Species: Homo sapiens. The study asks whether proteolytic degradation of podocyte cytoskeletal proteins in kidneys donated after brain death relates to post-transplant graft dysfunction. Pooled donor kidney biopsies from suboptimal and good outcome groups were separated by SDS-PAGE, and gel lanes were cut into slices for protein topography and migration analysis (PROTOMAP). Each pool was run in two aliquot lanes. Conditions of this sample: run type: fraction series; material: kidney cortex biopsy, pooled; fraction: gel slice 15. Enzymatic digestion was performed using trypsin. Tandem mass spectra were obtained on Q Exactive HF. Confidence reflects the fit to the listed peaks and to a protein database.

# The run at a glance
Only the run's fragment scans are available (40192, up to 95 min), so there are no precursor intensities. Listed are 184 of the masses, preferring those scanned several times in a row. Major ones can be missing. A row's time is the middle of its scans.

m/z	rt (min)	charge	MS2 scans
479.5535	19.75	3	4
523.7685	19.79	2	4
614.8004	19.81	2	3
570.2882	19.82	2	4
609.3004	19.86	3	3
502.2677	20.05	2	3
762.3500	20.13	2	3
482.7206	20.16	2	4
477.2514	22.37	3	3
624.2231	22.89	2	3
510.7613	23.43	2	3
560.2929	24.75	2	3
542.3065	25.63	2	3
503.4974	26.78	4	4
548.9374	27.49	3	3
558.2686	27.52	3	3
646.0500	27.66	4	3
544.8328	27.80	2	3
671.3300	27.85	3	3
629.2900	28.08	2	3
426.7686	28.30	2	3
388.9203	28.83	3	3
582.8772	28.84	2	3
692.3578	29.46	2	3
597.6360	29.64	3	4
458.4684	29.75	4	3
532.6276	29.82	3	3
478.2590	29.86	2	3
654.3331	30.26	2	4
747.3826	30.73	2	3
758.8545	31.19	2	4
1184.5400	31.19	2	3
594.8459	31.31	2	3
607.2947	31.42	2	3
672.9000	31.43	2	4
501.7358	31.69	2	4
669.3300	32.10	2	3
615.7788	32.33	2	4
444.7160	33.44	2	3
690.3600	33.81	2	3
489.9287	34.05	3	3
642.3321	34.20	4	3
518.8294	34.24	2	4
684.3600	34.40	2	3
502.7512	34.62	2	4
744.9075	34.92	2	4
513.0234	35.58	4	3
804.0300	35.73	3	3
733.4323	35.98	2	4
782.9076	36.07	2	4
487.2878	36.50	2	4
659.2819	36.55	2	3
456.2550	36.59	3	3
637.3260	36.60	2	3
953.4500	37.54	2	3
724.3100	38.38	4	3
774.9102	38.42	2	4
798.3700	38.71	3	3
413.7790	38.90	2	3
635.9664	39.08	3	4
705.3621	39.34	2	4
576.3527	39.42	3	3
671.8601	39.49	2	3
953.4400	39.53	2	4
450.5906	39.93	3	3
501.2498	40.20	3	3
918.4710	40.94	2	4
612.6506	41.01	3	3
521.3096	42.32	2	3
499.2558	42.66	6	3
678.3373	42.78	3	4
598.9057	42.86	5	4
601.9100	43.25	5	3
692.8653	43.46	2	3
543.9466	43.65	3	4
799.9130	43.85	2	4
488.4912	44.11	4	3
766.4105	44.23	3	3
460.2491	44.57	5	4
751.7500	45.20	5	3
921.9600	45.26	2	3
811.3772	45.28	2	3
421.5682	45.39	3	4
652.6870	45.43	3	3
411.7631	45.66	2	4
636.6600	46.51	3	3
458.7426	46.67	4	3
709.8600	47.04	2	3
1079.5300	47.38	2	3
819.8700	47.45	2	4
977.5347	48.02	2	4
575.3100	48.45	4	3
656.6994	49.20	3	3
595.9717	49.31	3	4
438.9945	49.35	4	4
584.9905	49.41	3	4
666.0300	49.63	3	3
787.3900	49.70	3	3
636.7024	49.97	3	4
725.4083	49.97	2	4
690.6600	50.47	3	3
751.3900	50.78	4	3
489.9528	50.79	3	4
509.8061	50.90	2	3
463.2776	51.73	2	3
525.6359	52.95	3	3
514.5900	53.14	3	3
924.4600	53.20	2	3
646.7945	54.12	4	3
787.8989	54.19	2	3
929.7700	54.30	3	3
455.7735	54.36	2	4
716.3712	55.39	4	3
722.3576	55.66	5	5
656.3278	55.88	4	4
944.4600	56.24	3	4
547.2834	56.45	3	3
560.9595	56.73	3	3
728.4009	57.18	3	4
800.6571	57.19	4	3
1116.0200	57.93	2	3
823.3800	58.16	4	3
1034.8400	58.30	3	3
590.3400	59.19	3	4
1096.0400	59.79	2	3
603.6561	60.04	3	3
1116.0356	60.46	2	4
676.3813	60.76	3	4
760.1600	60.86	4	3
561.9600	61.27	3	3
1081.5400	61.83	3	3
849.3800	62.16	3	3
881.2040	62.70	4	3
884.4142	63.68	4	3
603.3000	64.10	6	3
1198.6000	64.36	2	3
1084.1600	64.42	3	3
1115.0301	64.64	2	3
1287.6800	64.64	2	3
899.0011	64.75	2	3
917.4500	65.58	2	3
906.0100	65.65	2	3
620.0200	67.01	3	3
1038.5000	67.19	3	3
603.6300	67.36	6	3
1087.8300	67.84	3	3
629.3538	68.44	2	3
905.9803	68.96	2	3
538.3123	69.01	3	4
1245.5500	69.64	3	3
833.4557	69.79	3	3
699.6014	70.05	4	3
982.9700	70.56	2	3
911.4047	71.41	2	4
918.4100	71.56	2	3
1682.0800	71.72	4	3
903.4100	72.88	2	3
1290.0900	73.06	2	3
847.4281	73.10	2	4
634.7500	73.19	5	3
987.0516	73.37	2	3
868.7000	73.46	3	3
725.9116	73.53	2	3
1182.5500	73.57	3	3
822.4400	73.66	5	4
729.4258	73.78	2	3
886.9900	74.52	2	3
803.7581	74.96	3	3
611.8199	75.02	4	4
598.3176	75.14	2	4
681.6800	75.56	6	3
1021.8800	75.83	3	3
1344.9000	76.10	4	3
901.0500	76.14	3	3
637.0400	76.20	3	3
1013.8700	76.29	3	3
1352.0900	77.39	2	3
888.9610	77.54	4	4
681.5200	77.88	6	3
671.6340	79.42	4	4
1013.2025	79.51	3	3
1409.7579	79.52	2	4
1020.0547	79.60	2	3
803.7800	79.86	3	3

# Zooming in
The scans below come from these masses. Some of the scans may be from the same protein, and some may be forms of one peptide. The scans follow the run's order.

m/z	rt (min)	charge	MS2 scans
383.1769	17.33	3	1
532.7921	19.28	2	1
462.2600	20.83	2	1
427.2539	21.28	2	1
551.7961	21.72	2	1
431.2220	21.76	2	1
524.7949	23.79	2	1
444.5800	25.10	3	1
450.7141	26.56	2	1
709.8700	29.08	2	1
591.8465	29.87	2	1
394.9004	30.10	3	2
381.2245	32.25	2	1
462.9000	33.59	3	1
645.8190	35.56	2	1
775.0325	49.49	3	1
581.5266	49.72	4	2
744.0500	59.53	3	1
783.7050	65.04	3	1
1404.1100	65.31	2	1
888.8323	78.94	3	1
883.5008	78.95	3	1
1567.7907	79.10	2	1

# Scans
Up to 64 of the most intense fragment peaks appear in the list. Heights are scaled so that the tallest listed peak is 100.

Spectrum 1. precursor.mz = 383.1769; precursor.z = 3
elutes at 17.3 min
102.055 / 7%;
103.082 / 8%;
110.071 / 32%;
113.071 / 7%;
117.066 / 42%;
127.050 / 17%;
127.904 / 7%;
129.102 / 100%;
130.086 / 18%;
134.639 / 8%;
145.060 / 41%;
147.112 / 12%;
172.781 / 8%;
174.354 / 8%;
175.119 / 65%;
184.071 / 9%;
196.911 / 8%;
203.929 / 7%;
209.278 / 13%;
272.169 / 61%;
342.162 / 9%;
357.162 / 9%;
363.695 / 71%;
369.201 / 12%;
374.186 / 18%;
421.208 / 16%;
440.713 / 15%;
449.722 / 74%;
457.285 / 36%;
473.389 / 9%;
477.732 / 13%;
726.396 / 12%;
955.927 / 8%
Assignments: no assignments
Best match: unassigned

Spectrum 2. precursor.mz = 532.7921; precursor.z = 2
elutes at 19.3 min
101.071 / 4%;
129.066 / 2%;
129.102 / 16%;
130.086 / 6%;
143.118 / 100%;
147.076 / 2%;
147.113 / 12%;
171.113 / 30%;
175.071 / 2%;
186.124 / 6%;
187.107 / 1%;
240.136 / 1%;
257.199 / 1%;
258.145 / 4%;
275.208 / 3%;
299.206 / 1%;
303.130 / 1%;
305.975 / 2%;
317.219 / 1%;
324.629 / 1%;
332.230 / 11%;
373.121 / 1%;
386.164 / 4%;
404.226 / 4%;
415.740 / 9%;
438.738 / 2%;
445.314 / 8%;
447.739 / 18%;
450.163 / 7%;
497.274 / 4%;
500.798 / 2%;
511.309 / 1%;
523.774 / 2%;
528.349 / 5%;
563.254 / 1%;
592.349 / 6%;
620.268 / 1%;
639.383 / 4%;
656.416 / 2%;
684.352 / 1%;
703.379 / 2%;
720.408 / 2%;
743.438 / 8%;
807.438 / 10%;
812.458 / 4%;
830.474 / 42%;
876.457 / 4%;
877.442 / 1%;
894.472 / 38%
Assignments:
147.11: y1 +K
275.21: y2 +K
332.23: y3 +G
445.31: y4 +I
592.35: y5 +M[Oxidation]
720.41: y6 +Q
807.44: y7 +S
404.23: y7++
894.47: y8 +S
447.74: y8++
497.27: y9++ +V
171.11: b2 +AV
258.15: b3 +S
620.27: b6 +SQM[Oxidation]
129.10: y1-H2O
130.09: y1-NH3
257.20: y2-H2O
528.35: y5-CH4SO
703.38: y6-NH3
743.44: y7-CH4SO
830.47: y8-CH4SO
876.46: y8-H2O
877.44: y8-NH3
415.74: y8-CH4SO++
438.74: y8-H2O++
240.14: b3-H2O
143.12: a2
147.08: int(SS-CO)
175.07: int(SS)
186.12: int(GK)
187.11: int(VS)
299.21: int(IGK)
303.13: int(SSQ)
450.16: int(SSQM[Oxidation])
101.07: immonium Q
Best match: AVSSQM[Oxidation]IGKK, 0.99
From: Succinate--CoA ligase [ADP-forming] subunit beta, mitochondrial (SUCLA2, Q9P2R7)

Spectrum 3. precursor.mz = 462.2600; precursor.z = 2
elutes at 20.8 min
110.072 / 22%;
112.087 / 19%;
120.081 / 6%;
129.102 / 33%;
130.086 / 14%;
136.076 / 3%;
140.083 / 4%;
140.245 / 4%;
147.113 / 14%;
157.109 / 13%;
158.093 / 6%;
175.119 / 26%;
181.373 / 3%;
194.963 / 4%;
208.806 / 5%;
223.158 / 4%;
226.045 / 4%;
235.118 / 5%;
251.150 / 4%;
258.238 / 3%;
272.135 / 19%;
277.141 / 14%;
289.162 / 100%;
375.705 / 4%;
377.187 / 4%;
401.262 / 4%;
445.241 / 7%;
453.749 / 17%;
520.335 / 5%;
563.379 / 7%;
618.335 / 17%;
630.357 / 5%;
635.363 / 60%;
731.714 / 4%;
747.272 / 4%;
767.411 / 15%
Assignments:
175.12: y1 +R
289.16: y2 +N
630.36: y5 +IID
767.41: y6 +H
520.34: b4
635.36: b5 +D
157.11: y1-H2O
158.09: y1-NH3
272.14: y2-NH3
277.14: b2-NH3
618.34: b5-NH3
453.75: precursor-NH3++
251.15: int(HI)
110.07: immonium H
112.09: immonium R-NH3
Best match: RHIIDNR, 0.90
From: Septin-2 (SEPTIN2, Q15019)

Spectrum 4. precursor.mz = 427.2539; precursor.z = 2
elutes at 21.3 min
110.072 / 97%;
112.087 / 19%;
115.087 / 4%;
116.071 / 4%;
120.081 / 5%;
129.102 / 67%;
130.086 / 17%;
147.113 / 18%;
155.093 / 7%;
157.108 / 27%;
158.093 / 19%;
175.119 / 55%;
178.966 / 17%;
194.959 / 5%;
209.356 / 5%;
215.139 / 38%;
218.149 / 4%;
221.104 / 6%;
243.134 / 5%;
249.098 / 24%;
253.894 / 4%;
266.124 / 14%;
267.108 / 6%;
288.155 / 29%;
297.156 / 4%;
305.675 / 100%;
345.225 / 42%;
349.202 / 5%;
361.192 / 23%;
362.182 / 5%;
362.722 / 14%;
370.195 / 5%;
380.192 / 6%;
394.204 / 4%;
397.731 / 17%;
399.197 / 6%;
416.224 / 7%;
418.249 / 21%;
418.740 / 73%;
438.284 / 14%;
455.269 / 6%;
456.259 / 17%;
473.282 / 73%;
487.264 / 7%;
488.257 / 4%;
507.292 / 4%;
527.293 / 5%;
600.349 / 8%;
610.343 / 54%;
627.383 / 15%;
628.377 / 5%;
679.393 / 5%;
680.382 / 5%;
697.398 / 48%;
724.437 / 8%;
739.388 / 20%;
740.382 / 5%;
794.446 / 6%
Assignments:
175.12: y1 +R
416.22: y4 +PSG
487.26: y5 +A
600.35: y6 +L
697.40: y7 +P
349.20: y7++
438.28: b4
679.39: b7 +PSG
157.11: y1-H2O
158.09: y1-NH3
399.20: y4-NH3
680.38: y7-NH3
418.25: precursor-H2O++
418.74: precursor-NH3++
112.09: immonium R-NH3
Best match: RPLAPSGR, 0.99
From: U5 small nuclear ribonucleoprotein TSSC4 (TSSC4, Q9Y5U2)
Probable co-eluting peptide: LEHQGIR (2+), giving b2 243.13, y3 345.23, b3 380.19, y4 473.28, y5 610.34, y6 739.39

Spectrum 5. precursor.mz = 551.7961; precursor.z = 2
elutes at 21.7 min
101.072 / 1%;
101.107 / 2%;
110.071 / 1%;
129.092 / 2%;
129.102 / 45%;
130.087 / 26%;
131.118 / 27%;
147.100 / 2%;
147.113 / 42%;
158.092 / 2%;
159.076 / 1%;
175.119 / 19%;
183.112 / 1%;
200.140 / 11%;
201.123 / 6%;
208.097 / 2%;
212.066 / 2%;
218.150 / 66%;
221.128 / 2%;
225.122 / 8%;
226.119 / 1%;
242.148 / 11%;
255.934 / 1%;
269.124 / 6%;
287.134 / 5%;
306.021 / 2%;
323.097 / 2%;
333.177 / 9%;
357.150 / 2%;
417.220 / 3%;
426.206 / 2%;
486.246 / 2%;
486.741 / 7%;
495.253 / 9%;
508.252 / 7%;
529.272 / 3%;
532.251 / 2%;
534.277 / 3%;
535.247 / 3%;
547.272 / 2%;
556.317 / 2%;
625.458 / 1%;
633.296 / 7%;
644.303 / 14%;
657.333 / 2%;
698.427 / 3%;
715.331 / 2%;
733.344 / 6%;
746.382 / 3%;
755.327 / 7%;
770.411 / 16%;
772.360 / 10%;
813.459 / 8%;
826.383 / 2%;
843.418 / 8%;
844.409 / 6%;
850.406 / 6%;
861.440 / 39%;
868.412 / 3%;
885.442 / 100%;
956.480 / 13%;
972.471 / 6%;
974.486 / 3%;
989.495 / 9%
Assignments:
147.11: y1 +K
218.15: y2 +A
333.18: y3 +D
547.27: y5 +VD
861.44: y8 +GTR
989.50: y9 +Q
495.25: y9++
242.15: b2 +LQ
556.32: b5 +GTR
770.41: b7 +VD
885.44: b8 +D
956.48: b9 +A
129.10: y1-H2O
130.09: y1-NH3
200.14: y2-H2O
201.12: y2-NH3
844.41: y8-NH3
972.47: y9-NH3
486.25: y9-H2O++
486.74: y9-NH3++
225.12: b2-NH3
868.41: b8-NH3
159.08: int(GT)
269.12: int(QGT-H2O)
287.13: int(QGT)
101.07: immonium Q
101.11: immonium K
Best match: LQGTRVDDAK, 0.99
From: Succinate--CoA ligase [ADP-forming] subunit beta, mitochondrial (SUCLA2, Q9P2R7)

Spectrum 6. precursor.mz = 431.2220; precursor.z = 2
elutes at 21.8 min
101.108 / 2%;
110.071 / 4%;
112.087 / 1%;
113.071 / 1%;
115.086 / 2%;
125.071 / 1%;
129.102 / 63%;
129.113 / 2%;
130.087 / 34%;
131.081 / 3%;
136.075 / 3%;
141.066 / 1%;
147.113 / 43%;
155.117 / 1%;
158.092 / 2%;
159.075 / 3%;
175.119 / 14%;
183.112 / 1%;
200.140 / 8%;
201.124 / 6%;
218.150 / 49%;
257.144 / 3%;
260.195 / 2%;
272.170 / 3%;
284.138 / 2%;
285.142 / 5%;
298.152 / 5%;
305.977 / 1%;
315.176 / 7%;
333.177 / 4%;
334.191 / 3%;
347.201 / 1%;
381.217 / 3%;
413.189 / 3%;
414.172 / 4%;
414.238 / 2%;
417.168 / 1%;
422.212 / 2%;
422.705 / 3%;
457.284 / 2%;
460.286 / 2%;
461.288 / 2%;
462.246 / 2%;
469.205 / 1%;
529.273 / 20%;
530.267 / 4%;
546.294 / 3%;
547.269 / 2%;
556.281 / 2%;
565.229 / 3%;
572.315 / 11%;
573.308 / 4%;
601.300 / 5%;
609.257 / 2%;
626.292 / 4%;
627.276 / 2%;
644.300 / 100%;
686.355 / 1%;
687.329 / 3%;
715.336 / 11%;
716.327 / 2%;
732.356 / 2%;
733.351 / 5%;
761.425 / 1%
Compared with scan 5, the neutral mass is about 241.15 Da lighter. The peaks in common include scan 5's y1, y2, y3 and y5. Moved by the same mass: that scan's b5 to 315.18 (b3 here), b7 to 529.27 (b5 here), b8 to 644.30 (b6 here), b9 to 715.34 (b7 here).
Assignments:
147.11: y1 +K
218.15: y2 +A
333.18: y3 +D
547.27: y5 +VD
159.08: b2 +GT
315.18: b3 +R
529.27: b5 +VD
644.30: b6 +D
715.34: b7 +A
129.10: y1-H2O
130.09: y1-NH3
200.14: y2-H2O
201.12: y2-NH3
141.07: b2-H2O
298.15: b3-NH3
626.29: b6-H2O
627.28: b6-NH3
131.08: a2
101.11: immonium K
112.09: immonium R-NH3
129.11: immonium R
Best match: GTRVDDAK, 0.99
From: Succinate--CoA ligase [ADP-forming] subunit beta, mitochondrial (SUCLA2, Q9P2R7)

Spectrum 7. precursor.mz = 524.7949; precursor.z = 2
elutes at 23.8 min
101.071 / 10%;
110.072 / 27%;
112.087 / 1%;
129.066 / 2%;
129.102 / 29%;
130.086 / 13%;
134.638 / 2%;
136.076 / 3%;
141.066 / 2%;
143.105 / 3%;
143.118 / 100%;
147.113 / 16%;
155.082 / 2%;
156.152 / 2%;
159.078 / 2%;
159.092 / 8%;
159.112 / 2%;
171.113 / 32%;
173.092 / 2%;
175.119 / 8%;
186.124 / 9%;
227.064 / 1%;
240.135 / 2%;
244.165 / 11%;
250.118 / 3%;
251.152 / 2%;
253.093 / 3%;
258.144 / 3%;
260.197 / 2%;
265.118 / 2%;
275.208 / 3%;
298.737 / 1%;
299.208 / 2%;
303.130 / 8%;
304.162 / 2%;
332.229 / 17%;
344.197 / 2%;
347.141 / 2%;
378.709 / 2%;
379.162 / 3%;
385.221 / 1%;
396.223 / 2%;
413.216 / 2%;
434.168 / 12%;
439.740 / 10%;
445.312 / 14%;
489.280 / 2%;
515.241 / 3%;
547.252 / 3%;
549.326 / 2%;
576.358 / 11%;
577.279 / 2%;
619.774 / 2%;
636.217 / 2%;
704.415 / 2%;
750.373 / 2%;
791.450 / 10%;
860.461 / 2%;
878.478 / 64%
Compared with scan 2, this peptide measures about 15.99 Da lighter. Recurring here: scan 2's b2, b3, y1, y2, y3 and y4. Moved by the same mass, divided by the ion's charge: scan 2's y5 to 576.36, y6 to 704.42, y7 to 791.45, y7++ to 396.22, y8 to 878.48.
Assignments:
147.11: y1 +K
275.21: y2 +K
332.23: y3 +G
445.31: y4 +I
576.36: y5 +M
704.42: y6 +Q
791.45: y7 +S
396.22: y7++
878.48: y8 +S
439.74: y8++
489.28: y9++ +V
171.11: b2 +AV
258.14: b3 +S
129.10: y1-H2O
130.09: y1-NH3
344.20: y6-NH3++
860.46: y8-H2O
240.14: b3-H2O
143.12: a2
186.12: int(GK)
299.21: int(IGK)
303.13: int(SSQ)
347.14: int(SQM)
434.17: int(SSQM)
101.07: immonium Q
Best match: AVSSQMIGKK, 0.99
From: Succinate--CoA ligase [ADP-forming] subunit beta, mitochondrial (SUCLA2, Q9P2R7)

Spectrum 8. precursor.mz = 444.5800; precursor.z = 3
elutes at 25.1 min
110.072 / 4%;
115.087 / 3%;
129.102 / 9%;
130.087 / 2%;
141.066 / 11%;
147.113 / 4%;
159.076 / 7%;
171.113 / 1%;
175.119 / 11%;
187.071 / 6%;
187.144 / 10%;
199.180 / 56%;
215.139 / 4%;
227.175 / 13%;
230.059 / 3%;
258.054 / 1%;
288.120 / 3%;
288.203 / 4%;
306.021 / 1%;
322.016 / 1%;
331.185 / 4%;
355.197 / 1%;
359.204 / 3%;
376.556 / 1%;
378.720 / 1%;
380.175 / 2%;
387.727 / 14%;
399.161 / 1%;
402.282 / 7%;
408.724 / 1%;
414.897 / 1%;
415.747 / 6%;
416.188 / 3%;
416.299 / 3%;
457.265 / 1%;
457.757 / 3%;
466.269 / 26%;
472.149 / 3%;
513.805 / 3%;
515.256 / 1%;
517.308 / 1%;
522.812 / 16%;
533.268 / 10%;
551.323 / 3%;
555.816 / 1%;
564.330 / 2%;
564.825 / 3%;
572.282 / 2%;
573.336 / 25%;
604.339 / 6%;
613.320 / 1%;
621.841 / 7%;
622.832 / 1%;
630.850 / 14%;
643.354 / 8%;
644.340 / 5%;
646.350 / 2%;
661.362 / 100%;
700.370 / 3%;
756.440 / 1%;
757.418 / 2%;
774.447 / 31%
Assignments:
175.12: y1 +R
359.20: y5++
415.75: y6++ +L
466.27: y7++ +T
522.81: y8++ +L
573.34: y9++ +T
630.85: y10++ +D
187.07: b2 +AD
288.12: b3 +T
572.28: y4-NH3
700.37: y5-NH3
457.27: y7-H2O++
457.76: y7-NH3++
513.81: y8-H2O++
564.33: y9-H2O++
564.83: y9-NH3++
621.84: y10-H2O++
159.08: a2
Best match: ADTLTLKERER, 0.99
From: Septin-2 (SEPTIN2, Q15019)
Probable co-eluting peptide: ILGSDRVK (2+), giving y1 147.11, b2 227.18, y3 402.28, y4 517.31, y5 604.34, y6 661.36, y7 774.45

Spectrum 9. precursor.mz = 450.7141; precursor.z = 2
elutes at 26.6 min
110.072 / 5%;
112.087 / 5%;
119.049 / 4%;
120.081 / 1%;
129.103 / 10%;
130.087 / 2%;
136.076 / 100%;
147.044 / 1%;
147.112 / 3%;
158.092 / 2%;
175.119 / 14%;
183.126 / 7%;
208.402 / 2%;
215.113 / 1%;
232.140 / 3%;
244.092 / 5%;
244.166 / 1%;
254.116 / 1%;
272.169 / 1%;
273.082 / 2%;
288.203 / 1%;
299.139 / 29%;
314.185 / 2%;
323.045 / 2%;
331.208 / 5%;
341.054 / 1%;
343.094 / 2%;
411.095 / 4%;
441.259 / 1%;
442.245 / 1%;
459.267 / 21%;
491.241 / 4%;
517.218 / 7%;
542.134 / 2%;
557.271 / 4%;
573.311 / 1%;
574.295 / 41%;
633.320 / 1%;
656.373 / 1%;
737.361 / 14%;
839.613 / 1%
Assignments:
175.12: y1 +R
232.14: y2 +G
331.21: y3 +V
459.27: y5 +AG
737.36: y7 +DY
158.09: y1-NH3
215.11: y2-NH3
314.19: y3-NH3
442.25: y5-NH3
112.09: immonium R-NH3
136.08: immonium Y
Best match: YDYAGVGR, 0.60 or YYDAGVGR, 0.40
These differ by one swap of neighbours.
From: Homeobox protein Hox-D12 (HOXD12, P35452), if the peptide is right

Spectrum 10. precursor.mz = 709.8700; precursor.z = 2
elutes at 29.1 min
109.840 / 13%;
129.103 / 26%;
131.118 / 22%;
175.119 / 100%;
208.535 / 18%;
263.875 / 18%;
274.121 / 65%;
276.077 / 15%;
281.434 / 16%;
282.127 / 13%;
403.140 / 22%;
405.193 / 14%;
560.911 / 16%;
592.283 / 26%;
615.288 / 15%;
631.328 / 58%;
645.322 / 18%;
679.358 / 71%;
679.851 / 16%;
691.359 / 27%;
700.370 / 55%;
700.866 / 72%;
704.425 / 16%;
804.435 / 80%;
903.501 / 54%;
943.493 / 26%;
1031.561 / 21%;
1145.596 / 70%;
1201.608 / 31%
Assignments:
592.28: y4
804.44: y6 +LV
903.50: y7 +V
1031.56: y8 +Q
1145.60: y9 +N
274.12: b2 +IC[Carbamidomethyl]
615.29: b5 +NQV
129.10: y1-H2O
403.14: int(C[Carbamidomethyl]NQ)
Best match: IC[Carbamidomethyl]NQVLVC[Carbamidomethyl]ERK, 0.90
From: Succinate--CoA ligase [ADP-forming] subunit beta, mitochondrial (SUCLA2, Q9P2R7)

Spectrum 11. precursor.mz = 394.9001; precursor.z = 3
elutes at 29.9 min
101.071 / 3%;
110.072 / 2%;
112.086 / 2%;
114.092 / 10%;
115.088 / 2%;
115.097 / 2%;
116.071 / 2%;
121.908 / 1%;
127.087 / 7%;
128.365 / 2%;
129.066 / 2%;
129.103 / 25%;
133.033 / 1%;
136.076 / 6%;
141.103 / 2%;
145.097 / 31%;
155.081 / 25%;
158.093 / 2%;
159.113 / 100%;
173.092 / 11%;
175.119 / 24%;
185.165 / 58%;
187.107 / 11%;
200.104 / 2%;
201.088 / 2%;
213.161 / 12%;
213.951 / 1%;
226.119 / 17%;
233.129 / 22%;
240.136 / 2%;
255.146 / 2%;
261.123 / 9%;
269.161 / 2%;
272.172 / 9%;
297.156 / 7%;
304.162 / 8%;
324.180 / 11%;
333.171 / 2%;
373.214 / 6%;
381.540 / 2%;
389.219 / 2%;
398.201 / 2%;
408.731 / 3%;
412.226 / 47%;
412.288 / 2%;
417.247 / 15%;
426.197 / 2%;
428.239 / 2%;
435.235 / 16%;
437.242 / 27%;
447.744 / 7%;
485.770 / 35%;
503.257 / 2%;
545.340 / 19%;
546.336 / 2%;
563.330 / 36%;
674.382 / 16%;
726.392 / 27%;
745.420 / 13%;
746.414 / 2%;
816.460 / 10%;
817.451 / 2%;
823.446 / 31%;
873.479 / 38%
Assignments:
175.12: y1 +R
304.16: y2 +E
417.25: y3 +I
545.34: y4 +K
674.38: y5 +E
745.42: y6 +A
373.21: y6++
816.46: y7 +A
408.73: y7++
873.48: y8 +G
437.24: y8++
485.77: y9++ +P
324.18: y9+++
213.16: b2 +VI
158.09: y1-NH3
428.24: y8-H2O++
185.17: a2
200.10: int(GAA)
226.12: int(PGA)
297.16: int(PGAA)
426.20: int(PGAAE)
112.09: immonium R-NH3
Best match: VIPGAAEKIER, 0.99
From: Septin-2 (SEPTIN2, Q15019)
Probable co-eluting peptide: SVTAPYKYPR (3+), giving b2 187.11, y2 272.17, y3 435.24, y4 563.33, y5 726.39, y6 823.45

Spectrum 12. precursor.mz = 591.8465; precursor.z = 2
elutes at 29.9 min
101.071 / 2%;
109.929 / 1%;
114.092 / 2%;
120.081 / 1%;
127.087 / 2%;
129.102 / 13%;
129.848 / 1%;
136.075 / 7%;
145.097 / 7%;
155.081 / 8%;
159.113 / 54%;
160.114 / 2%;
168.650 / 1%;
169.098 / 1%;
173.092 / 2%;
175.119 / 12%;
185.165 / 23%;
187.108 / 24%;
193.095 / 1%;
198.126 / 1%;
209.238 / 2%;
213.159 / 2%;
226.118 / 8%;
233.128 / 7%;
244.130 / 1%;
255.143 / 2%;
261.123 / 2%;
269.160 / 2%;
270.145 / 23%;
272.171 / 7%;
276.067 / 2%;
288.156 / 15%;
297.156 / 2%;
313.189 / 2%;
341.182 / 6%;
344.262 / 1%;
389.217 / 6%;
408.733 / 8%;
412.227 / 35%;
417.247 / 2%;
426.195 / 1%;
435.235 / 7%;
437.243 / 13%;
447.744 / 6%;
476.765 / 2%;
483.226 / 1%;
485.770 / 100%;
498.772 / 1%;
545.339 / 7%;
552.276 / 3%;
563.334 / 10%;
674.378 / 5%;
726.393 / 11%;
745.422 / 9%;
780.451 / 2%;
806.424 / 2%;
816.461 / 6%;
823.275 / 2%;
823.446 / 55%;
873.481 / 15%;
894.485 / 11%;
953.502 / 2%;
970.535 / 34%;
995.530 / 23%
The same neutral mass as scan 11, at another charge and at about the same time. The peaks in common include that scan's y4, y5, y6, y7, y7++, y8, y8++ and y9++.
Assignments:
175.12: y1 +R
417.25: y3 +IE
545.34: y4 +K
674.38: y5 +E
745.42: y6 +A
816.46: y7 +A
408.73: y7++
873.48: y8 +G
437.24: y8++
970.54: y9 +P
485.77: y9++
213.16: b2 +VI
953.50: y9-NH3
476.77: y9-H2O++
185.17: a2
226.12: int(PGA)
297.16: int(PGAA)
Best match: VIPGAAEKIER, 0.99
From: Septin-2 (SEPTIN2, Q15019)
Probable co-eluting peptide: SVTAPYKYPR (2+), giving b2 187.11, y2 272.17, b3 288.16, y3 435.24, y4 563.33, y5 726.39, y6 823.45, y7 894.49, y8 995.53

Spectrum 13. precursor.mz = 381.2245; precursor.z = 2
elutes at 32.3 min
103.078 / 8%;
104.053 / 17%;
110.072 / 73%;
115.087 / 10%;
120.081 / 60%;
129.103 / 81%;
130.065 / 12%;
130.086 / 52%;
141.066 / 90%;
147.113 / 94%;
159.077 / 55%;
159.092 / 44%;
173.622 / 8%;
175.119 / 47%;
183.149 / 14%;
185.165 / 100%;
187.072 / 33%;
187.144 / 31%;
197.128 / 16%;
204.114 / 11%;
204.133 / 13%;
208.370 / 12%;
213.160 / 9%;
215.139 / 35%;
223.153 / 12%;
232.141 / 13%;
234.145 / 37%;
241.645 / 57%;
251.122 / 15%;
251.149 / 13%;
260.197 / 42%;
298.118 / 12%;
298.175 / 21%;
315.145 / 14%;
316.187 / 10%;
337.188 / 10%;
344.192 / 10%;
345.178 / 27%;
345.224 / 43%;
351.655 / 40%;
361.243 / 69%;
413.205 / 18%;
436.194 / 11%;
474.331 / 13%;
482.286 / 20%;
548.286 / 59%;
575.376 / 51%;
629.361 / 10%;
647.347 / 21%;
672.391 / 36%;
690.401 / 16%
Assignments:
147.11: y1 +K
260.20: y2 +L
361.24: y3 +T
474.33: y4 +L
575.38: y5 +T
690.40: y6 +D
187.07: b2 +AD
129.10: y1-H2O
130.09: y1-NH3
672.39: y6-H2O
337.19: y6-NH3++
159.08: a2
298.18: int(TLT-H2O)
316.19: int(TLT)
Best match: ADTLTLK, 0.99
From: Septin-2 (SEPTIN2, Q15019)

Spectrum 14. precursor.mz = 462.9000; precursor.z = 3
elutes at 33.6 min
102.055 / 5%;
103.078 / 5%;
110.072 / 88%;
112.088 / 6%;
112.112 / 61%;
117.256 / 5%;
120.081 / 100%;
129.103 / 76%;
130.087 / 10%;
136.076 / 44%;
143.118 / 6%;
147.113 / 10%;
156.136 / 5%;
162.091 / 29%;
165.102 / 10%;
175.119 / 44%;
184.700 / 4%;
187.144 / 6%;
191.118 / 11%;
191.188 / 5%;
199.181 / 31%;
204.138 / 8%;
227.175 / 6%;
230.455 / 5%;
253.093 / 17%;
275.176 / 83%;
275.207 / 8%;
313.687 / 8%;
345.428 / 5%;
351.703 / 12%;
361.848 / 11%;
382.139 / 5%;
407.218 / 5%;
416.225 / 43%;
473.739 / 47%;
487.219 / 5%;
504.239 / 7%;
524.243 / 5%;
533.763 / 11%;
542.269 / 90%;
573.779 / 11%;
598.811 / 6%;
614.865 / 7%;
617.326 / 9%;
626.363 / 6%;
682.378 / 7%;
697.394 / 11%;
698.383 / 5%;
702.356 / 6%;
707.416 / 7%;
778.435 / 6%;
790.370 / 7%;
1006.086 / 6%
Assignments: no assignments
Best match: none found

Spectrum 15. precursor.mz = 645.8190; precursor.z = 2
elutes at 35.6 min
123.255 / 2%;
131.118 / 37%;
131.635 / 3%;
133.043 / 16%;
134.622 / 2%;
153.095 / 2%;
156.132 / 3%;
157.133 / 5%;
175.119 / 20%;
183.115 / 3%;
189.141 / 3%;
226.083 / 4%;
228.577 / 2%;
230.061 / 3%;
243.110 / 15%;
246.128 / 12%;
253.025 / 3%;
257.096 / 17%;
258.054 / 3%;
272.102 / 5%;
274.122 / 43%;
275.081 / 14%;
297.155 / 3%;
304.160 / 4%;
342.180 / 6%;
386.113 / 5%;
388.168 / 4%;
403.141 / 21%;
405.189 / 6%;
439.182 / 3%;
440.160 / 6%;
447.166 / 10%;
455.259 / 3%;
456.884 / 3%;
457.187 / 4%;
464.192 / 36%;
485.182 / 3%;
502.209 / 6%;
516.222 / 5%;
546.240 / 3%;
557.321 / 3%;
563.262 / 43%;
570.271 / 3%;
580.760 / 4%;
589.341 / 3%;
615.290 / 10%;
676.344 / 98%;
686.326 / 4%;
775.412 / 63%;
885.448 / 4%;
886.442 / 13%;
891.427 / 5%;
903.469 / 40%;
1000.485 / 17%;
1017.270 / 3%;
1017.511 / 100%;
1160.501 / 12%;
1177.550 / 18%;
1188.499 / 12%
Compared with scan 10, this peptide measures about 128.10 Da lighter. Shared peaks include that scan's b2 and b5. Moved by the same mass: that scan's y4 to 464.19 (y3 here), y6 to 676.34 (y5 here), y7 to 775.41 (y6 here), y8 to 903.47 (y7 here), y9 to 1017.51 (y8 here).
Assignments:
175.12: y1 +R
304.16: y2 +E
464.19: y3 +C[Carbamidomethyl]
563.26: y4 +V
676.34: y5 +L
775.41: y6 +V
903.47: y7 +Q
1017.51: y8 +N
1177.55: y9 +C[Carbamidomethyl]
274.12: b2 +IC[Carbamidomethyl]
388.17: b3 +N
516.22: b4 +Q
615.29: b5 +V
447.17: y3-NH3
546.24: y4-NH3
885.45: y7-H2O
886.44: y7-NH3
1000.49: y8-NH3
580.76: y9-NH3++
246.13: a2
243.11: int(NQ)
275.08: int(C[Carbamidomethyl]N)
403.14: int(C[Carbamidomethyl]NQ)
455.26: int(NQVL)
502.21: int(C[Carbamidomethyl]NQV)
133.04: immonium C(cam)
Best match: IC[Carbamidomethyl]NQVLVC[Carbamidomethyl]ER, 0.99
From: Succinate--CoA ligase [ADP-forming] subunit beta, mitochondrial (SUCLA2, Q9P2R7)

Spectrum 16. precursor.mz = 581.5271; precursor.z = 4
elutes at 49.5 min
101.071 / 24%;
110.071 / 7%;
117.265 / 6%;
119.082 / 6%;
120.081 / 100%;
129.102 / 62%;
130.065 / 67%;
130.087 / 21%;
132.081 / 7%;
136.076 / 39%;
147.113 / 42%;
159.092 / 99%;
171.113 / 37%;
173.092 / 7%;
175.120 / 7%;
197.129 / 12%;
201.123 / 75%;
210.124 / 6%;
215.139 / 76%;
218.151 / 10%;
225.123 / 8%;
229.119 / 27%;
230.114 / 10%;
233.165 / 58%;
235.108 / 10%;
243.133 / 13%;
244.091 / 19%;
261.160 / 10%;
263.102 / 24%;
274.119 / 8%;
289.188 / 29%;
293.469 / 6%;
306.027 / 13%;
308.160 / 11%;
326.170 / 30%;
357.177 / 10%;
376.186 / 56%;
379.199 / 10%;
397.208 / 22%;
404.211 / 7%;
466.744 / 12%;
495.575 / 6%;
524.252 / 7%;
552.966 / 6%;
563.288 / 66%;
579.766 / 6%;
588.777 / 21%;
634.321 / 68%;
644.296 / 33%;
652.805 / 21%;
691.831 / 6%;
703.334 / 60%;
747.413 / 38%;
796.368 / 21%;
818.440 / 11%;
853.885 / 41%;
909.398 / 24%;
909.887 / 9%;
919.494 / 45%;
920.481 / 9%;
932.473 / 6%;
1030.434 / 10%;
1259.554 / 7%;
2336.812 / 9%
Assignments:
147.11: y1 +K
218.15: y2 +A
289.19: y3 +A
404.21: y4 +D
932.47: y8
466.74: y8++
524.25: y9++ +D
588.78: y10++ +E
652.81: y11++ +Q
703.33: y12++ +T
796.37: y13++ +W
853.89: y14++ +D
261.16: b2 +IF
376.19: b3 +D
129.10: y1-H2O
130.09: y1-NH3
201.12: y2-NH3
579.77: y10-H2O++
644.30: y11-NH3++
909.40: y15-NH3++
1259.55: b10-NH3
233.17: a2
229.12: int(DL)
230.11: int(TQ)
235.11: int(FD-CO)
244.09: int(QD)
263.10: int(FD)
357.18: int(DLQ)
101.07: immonium Q
120.08: immonium F
159.09: immonium W
Best match: IFDLQDWTQEDERDKDAAK, 0.99
From: Succinate--CoA ligase [ADP-forming] subunit beta, mitochondrial (SUCLA2, Q9P2R7)

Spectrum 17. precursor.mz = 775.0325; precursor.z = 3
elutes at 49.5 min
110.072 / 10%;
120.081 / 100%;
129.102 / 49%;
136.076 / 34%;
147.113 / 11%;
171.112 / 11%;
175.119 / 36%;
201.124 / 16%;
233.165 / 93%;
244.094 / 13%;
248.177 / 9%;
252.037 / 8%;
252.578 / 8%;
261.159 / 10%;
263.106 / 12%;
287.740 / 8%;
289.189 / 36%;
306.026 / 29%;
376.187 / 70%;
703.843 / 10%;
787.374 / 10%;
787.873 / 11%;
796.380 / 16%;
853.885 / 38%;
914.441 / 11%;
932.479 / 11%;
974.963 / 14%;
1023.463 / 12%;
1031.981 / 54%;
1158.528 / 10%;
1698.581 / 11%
Same neutral mass as scan 16, in a different charge state and at about the same time. Recurring here: that scan's b2, b3, y1, y3, y8, y13++ and y14++.
Assignments:
147.11: y1 +K
289.19: y3 +AA
932.48: y8
796.38: y13++
853.89: y14++ +D
1031.98: y17++ +DLQ
261.16: b2 +IF
376.19: b3 +D
129.10: y1-H2O
201.12: y2-NH3
1158.53: y10-H2O
787.37: y13-H2O++
1023.46: y17-NH3++
233.17: a2
244.09: int(QD)
120.08: immonium F
787.87: y13-H2O++ 13C
Best match: IFDLQDWTQEDERDKDAAK, 0.90
From: Succinate--CoA ligase [ADP-forming] subunit beta, mitochondrial (SUCLA2, Q9P2R7)

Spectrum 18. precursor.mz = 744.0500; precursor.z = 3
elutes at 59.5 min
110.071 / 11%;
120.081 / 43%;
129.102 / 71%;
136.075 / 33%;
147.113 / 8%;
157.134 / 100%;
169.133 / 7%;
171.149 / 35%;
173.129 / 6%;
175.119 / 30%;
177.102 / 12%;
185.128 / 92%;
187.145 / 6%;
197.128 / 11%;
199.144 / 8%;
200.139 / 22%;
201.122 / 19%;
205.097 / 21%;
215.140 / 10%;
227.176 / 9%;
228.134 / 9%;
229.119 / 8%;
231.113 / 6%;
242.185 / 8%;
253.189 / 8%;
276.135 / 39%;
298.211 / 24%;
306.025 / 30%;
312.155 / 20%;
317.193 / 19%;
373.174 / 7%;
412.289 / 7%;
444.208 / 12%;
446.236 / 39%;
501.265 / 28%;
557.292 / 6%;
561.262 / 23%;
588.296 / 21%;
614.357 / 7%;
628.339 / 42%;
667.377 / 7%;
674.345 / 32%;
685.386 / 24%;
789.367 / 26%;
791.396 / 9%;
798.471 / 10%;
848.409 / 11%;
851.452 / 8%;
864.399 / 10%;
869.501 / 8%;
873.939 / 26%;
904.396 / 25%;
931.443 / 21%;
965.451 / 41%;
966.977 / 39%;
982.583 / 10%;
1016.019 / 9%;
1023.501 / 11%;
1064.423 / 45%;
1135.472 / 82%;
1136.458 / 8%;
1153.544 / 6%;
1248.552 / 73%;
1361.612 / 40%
Assignments:
175.12: y1 +R
317.19: y3 +AA
446.24: y4 +E
561.26: y5 +D
674.35: y6 +L
789.37: y7 +D
904.40: y8 +D
1064.42: y9 +C[Carbamidomethyl]
1135.47: y10 +A
1248.55: y11 +L
1361.61: y12 +I
873.94: y16++
931.44: y17++ +D
966.98: y18++ +A
1023.50: y19++ +I
185.13: b2 +AL
298.21: b3 +I
628.34: b7
869.50: b9 +LK
982.58: b10 +I
157.13: a2
201.12: int(DL-CO)
227.18: int(LI)
229.12: int(DL)
242.19: int(LK)
373.17: int(DSGL)
412.29: int(GLKI)
Best match: ALIADSGLKILAC[Carbamidomethyl]DDLDEAAR, 0.99
From: Succinate--CoA ligase [ADP-forming] subunit beta, mitochondrial (SUCLA2, Q9P2R7)

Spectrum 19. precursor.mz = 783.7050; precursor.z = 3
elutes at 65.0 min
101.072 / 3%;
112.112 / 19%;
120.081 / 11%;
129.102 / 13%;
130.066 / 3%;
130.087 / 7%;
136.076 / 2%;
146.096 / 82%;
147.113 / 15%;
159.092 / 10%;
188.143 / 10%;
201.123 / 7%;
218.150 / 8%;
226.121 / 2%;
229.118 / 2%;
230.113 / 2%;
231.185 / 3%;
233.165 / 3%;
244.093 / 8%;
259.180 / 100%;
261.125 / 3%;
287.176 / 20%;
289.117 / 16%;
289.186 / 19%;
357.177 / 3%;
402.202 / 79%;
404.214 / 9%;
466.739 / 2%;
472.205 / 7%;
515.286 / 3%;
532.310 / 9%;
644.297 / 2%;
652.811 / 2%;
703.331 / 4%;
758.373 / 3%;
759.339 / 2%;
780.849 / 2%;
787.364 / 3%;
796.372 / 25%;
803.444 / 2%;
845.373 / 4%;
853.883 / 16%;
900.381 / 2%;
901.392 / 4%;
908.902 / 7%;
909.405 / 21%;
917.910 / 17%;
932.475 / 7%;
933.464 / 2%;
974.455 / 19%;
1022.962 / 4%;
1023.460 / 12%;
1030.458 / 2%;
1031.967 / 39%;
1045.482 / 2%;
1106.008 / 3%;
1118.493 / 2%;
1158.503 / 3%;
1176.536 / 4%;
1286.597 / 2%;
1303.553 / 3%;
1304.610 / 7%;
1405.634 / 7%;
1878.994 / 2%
Compared with scan 16, this peptide measures about 26.01 Da heavier. Shared peaks include that scan's y3, y4, y8, y8++, y11++, y12++, y13++ and y14++. Moved by the same mass: scan 16's b2 to 287.18, b3 to 402.20.
Assignments:
147.11: y1 +K
218.15: y2 +A
289.19: y3 +A
404.21: y4 +D
532.31: y5 +K
803.44: y7 +RD
932.48: y8 +E
466.74: y8++
1176.54: y10 +ED
1304.61: y11 +Q
652.81: y11++
703.33: y12++ +T
796.37: y13++ +W
853.88: y14++ +D
917.91: y15++ +Q
974.46: y16++ +L
1031.97: y17++ +D
287.18: b2 +[Delta:H(2)C(2)]-IF
402.20: b3 +D
515.29: b4 +L
758.37: b6 +QD
909.41: b14++
129.10: y1-H2O
130.09: y1-NH3
201.12: y2-NH3
1286.60: y11-H2O
644.30: y11-NH3++
787.36: y13-H2O++
845.37: y14-NH3++
908.90: y15-H2O++
1022.96: y17-H2O++
1023.46: y17-NH3++
112.11: a1
259.18: a2
229.12: int(DL)
230.11: int(TQ)
244.09: int(QD)
357.18: int(DLQ)
472.21: int(DLQD)
101.07: immonium Q
120.08: immonium F
159.09: immonium W
Best match: [Delta:H(2)C(2)]-IFDLQDWTQEDERDKDAAK, 0.85
From: Succinate--CoA ligase [ADP-forming] subunit beta, mitochondrial (SUCLA2, Q9P2R7)

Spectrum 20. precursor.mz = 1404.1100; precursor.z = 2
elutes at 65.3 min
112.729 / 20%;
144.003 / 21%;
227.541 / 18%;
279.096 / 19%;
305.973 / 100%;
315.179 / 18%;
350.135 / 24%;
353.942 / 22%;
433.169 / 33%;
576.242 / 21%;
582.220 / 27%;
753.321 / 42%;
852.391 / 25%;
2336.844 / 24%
Assignments:
753.32: y6
852.39: y7 +V
279.10: b2 +YD
350.14: b3 +A
582.22: b5 +TM
576.24: y5-CH4SO
433.17: b4-H2O
Best match: YDATMIEINPMVEDSDGAVLC[Carbamidomethyl]M[Oxidation]DAK selected as M+3, 0.40 or YDATMIEIN[Deamidated]PMVEDSDGAVLC[Carbamidomethyl]M[Oxidation]DAK selected as M+2, 0.20
A deamidated peptide is hard to tell from a heavier isotope of the unmodified one.
From: Succinate--CoA ligase [ADP-forming] subunit beta, mitochondrial (SUCLA2, Q9P2R7), if the peptide is right

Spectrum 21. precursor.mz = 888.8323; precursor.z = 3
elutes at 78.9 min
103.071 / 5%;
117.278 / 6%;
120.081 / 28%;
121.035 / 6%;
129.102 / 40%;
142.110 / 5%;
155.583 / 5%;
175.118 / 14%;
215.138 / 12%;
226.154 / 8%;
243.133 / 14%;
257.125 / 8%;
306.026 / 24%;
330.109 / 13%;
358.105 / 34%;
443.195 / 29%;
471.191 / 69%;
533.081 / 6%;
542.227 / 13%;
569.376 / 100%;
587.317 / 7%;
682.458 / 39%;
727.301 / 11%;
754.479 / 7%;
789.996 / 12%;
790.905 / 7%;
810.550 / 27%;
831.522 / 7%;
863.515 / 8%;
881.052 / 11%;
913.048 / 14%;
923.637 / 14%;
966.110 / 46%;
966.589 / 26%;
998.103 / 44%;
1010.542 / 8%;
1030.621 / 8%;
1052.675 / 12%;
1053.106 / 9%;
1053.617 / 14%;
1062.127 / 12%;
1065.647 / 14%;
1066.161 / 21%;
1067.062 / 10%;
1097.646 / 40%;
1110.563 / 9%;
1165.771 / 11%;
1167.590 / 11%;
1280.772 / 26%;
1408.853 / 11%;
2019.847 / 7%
Assignments:
175.12: y1 +R
569.38: y5
682.46: y6 +I
810.55: y7 +K
923.64: y8 +I
1052.68: y9 +E
1165.77: y10 +L
1280.77: y11 +D
754.48: y13++ +VK
790.00: y14++ +A
863.52: y15++ +M[Oxidation]
913.05: y16++ +V
998.10: y18++ +GI
1062.13: y19++ +Q
1097.65: y20++ +A
358.11: b3 +C[Pyro-carbamidomethyl]DV
471.19: b4 +I
542.23: b5 +A
727.30: b7 +QG
881.05: y16-CH4SO++
1053.62: y19-NH3++
1065.65: y20-CH4SO++
330.11: a3
443.20: a4
215.14: int(LE-CO)
243.13: int(LE)
257.13: int(AQG)
Best match: C[Pyro-carbamidomethyl]DVIAQGIVM[Oxidation]AVKDLEIKIPVVVR, 0.70
From: Succinate--CoA ligase [ADP-forming] subunit beta, mitochondrial (SUCLA2, Q9P2R7), if the peptide is right

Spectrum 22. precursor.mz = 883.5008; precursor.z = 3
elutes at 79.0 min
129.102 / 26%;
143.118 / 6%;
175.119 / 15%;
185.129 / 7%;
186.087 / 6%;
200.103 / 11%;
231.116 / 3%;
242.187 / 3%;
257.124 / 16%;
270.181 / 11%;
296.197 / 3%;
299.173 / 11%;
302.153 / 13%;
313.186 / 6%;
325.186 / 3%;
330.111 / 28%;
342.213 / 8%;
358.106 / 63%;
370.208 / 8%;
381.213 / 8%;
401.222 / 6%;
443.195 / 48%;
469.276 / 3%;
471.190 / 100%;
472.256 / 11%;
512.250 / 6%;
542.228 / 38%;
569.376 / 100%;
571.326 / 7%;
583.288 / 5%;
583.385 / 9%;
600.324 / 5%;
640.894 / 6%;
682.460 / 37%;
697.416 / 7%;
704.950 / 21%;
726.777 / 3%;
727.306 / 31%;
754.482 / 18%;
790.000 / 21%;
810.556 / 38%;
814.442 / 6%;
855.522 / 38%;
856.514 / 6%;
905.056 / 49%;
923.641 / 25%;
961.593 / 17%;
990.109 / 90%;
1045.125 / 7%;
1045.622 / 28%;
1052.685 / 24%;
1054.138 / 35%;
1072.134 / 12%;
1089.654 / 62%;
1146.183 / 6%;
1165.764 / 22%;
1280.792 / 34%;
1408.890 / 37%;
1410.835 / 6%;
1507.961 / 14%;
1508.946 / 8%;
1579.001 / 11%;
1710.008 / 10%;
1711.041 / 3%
Assignments:
175.12: y1 +R
569.38: y5
682.46: y6 +I
810.56: y7 +K
923.64: y8 +I
1052.69: y9 +E
1165.76: y10 +L
583.39: y10++
1280.79: y11 +D
640.89: y11++
1408.89: y12 +K
704.95: y12++
1507.96: y13 +V
754.48: y13++
1579.00: y14 +A
790.00: y14++
855.52: y15++ +M
905.06: y16++ +V
961.59: y17++ +I
990.11: y18++ +G
1054.14: y19++ +Q
1089.65: y20++ +A
358.11: b3 +C[Pyro-carbamidomethyl]DV
471.19: b4 +I
542.23: b5 +A
727.31: b7 +QG
1045.13: y19-H2O++
1045.62: y19-NH3++
330.11: a3
443.20: a4
185.13: int(IA)
186.09: int(QG)
200.10: int(AQ)
231.12: int(VM)
242.19: int(IK)
257.12: int(AQG)
270.18: int(GIV)
296.20: int(PVV)
299.17: int(QGI)
302.15: int(VMA)
313.19: int(IAQ)
370.21: int(IAQG)
401.22: int(GIVM)
Best match: C[Pyro-carbamidomethyl]DVIAQGIVMAVKDLEIKIPVVVR, 0.70
From: Succinate--CoA ligase [ADP-forming] subunit beta, mitochondrial (SUCLA2, Q9P2R7), if the peptide is right

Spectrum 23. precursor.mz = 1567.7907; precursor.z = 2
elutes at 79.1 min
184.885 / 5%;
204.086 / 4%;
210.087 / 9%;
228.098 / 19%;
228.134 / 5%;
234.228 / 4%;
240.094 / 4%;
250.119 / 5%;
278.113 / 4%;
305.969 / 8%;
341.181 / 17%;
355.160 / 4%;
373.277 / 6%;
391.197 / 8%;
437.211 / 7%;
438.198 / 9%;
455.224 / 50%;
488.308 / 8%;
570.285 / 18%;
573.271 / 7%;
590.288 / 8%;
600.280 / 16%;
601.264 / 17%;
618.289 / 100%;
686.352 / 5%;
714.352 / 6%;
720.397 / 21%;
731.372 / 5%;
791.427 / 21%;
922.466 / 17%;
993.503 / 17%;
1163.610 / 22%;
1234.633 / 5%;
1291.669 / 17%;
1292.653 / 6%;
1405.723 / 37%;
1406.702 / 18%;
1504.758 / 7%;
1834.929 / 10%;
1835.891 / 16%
Assignments:
373.28: y3 +IIK
488.31: y4 +D
720.40: y6 +TM
791.43: y7 +A
922.47: y8 +M
993.50: y9 +A
1163.61: y11 +GL
1234.63: y12 +A
1291.67: y13 +G
1405.72: y14 +N
1504.76: y15 +V
1834.93: y18 +GC[Carbamidomethyl]L
228.10: b2 +[Acetyl]-AN
341.18: b3 +L
455.22: b4 +N
618.29: b5 +Y
731.37: b6 +I
210.09: b2-H2O
437.21: b4-H2O
438.20: b4-NH3
600.28: b5-H2O
601.26: b5-NH3
714.35: b6-NH3
590.29: a5
228.13: int(NL)
250.12: int(NY-CO)
278.11: int(NY)
391.20: int(LNY)
Best match: [Acetyl]-ANLNYIGLDGNIGC[Carbamidomethyl]LVNGAGLAMATMDIIK, 0.85
From: Succinate--CoA ligase [ADP-forming] subunit beta, mitochondrial (SUCLA2, Q9P2R7)

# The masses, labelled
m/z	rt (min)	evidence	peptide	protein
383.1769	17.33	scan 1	unknown	-
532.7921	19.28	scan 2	AVSSQM[Oxidation]IGKK	SUCLA2
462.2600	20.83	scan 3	RHIIDNR	SEPTIN2
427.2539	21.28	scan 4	RPLAPSGR	TSSC4
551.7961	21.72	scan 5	LQGTRVDDAK	SUCLA2
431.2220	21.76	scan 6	GTRVDDAK	SUCLA2
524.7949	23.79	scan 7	AVSSQMIGKK	SUCLA2
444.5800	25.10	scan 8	ADTLTLKERER	SEPTIN2
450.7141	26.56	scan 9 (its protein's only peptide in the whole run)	YDYAGVGR (uncertain)	HOXD12, if the peptide is right (rests on one peptide)
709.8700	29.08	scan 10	IC[Carbamidomethyl]NQVLVC[Carbamidomethyl]ERK	SUCLA2
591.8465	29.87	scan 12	VIPGAAEKIER	SEPTIN2
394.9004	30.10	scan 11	VIPGAAEKIER	SEPTIN2
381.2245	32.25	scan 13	ADTLTLK	SEPTIN2
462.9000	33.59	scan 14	unknown	-
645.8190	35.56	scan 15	IC[Carbamidomethyl]NQVLVC[Carbamidomethyl]ER	SUCLA2
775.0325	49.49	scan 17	IFDLQDWTQEDERDKDAAK	SUCLA2
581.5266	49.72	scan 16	IFDLQDWTQEDERDKDAAK	SUCLA2
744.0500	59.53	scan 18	ALIADSGLKILAC[Carbamidomethyl]DDLDEAAR	SUCLA2
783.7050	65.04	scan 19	[Delta:H(2)C(2)]-IFDLQDWTQEDERDKDAAK	SUCLA2
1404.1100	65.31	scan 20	YDATMIEINPMVEDSDGAVLC[Carbamidomethyl]M[Oxidation]DAK selected as M+3 (only a guess)	SUCLA2, if the peptide is right
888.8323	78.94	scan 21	C[Pyro-carbamidomethyl]DVIAQGIVM[Oxidation]AVKDLEIKIPVVVR (uncertain)	SUCLA2, if the peptide is right
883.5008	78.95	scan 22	C[Pyro-carbamidomethyl]DVIAQGIVMAVKDLEIKIPVVVR (uncertain)	SUCLA2, if the peptide is right
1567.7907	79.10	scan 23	[Acetyl]-ANLNYIGLDGNIGC[Carbamidomethyl]LVNGAGLAMATMDIIK	SUCLA2

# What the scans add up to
- Scans 2, 5, 6, 7, 10, 15, 16, 17, 18, 19 and 23: 8 peptides of Succinate--CoA ligase [ADP-forming] subunit beta, mitochondrial (SUCLA2, Q9P2R7). These scans cover residues 130-139, 151-161, 288-336 and 408-438 of its 463 residues. Scans 20, 21 and 22 may belong here too.
- Scans 3, 8, 11, 12 and 13: 4 peptides of Septin-2 (SEPTIN2, Q15019). These scans cover residues 67-77, 139-145 and 184-194 of its 361 residues.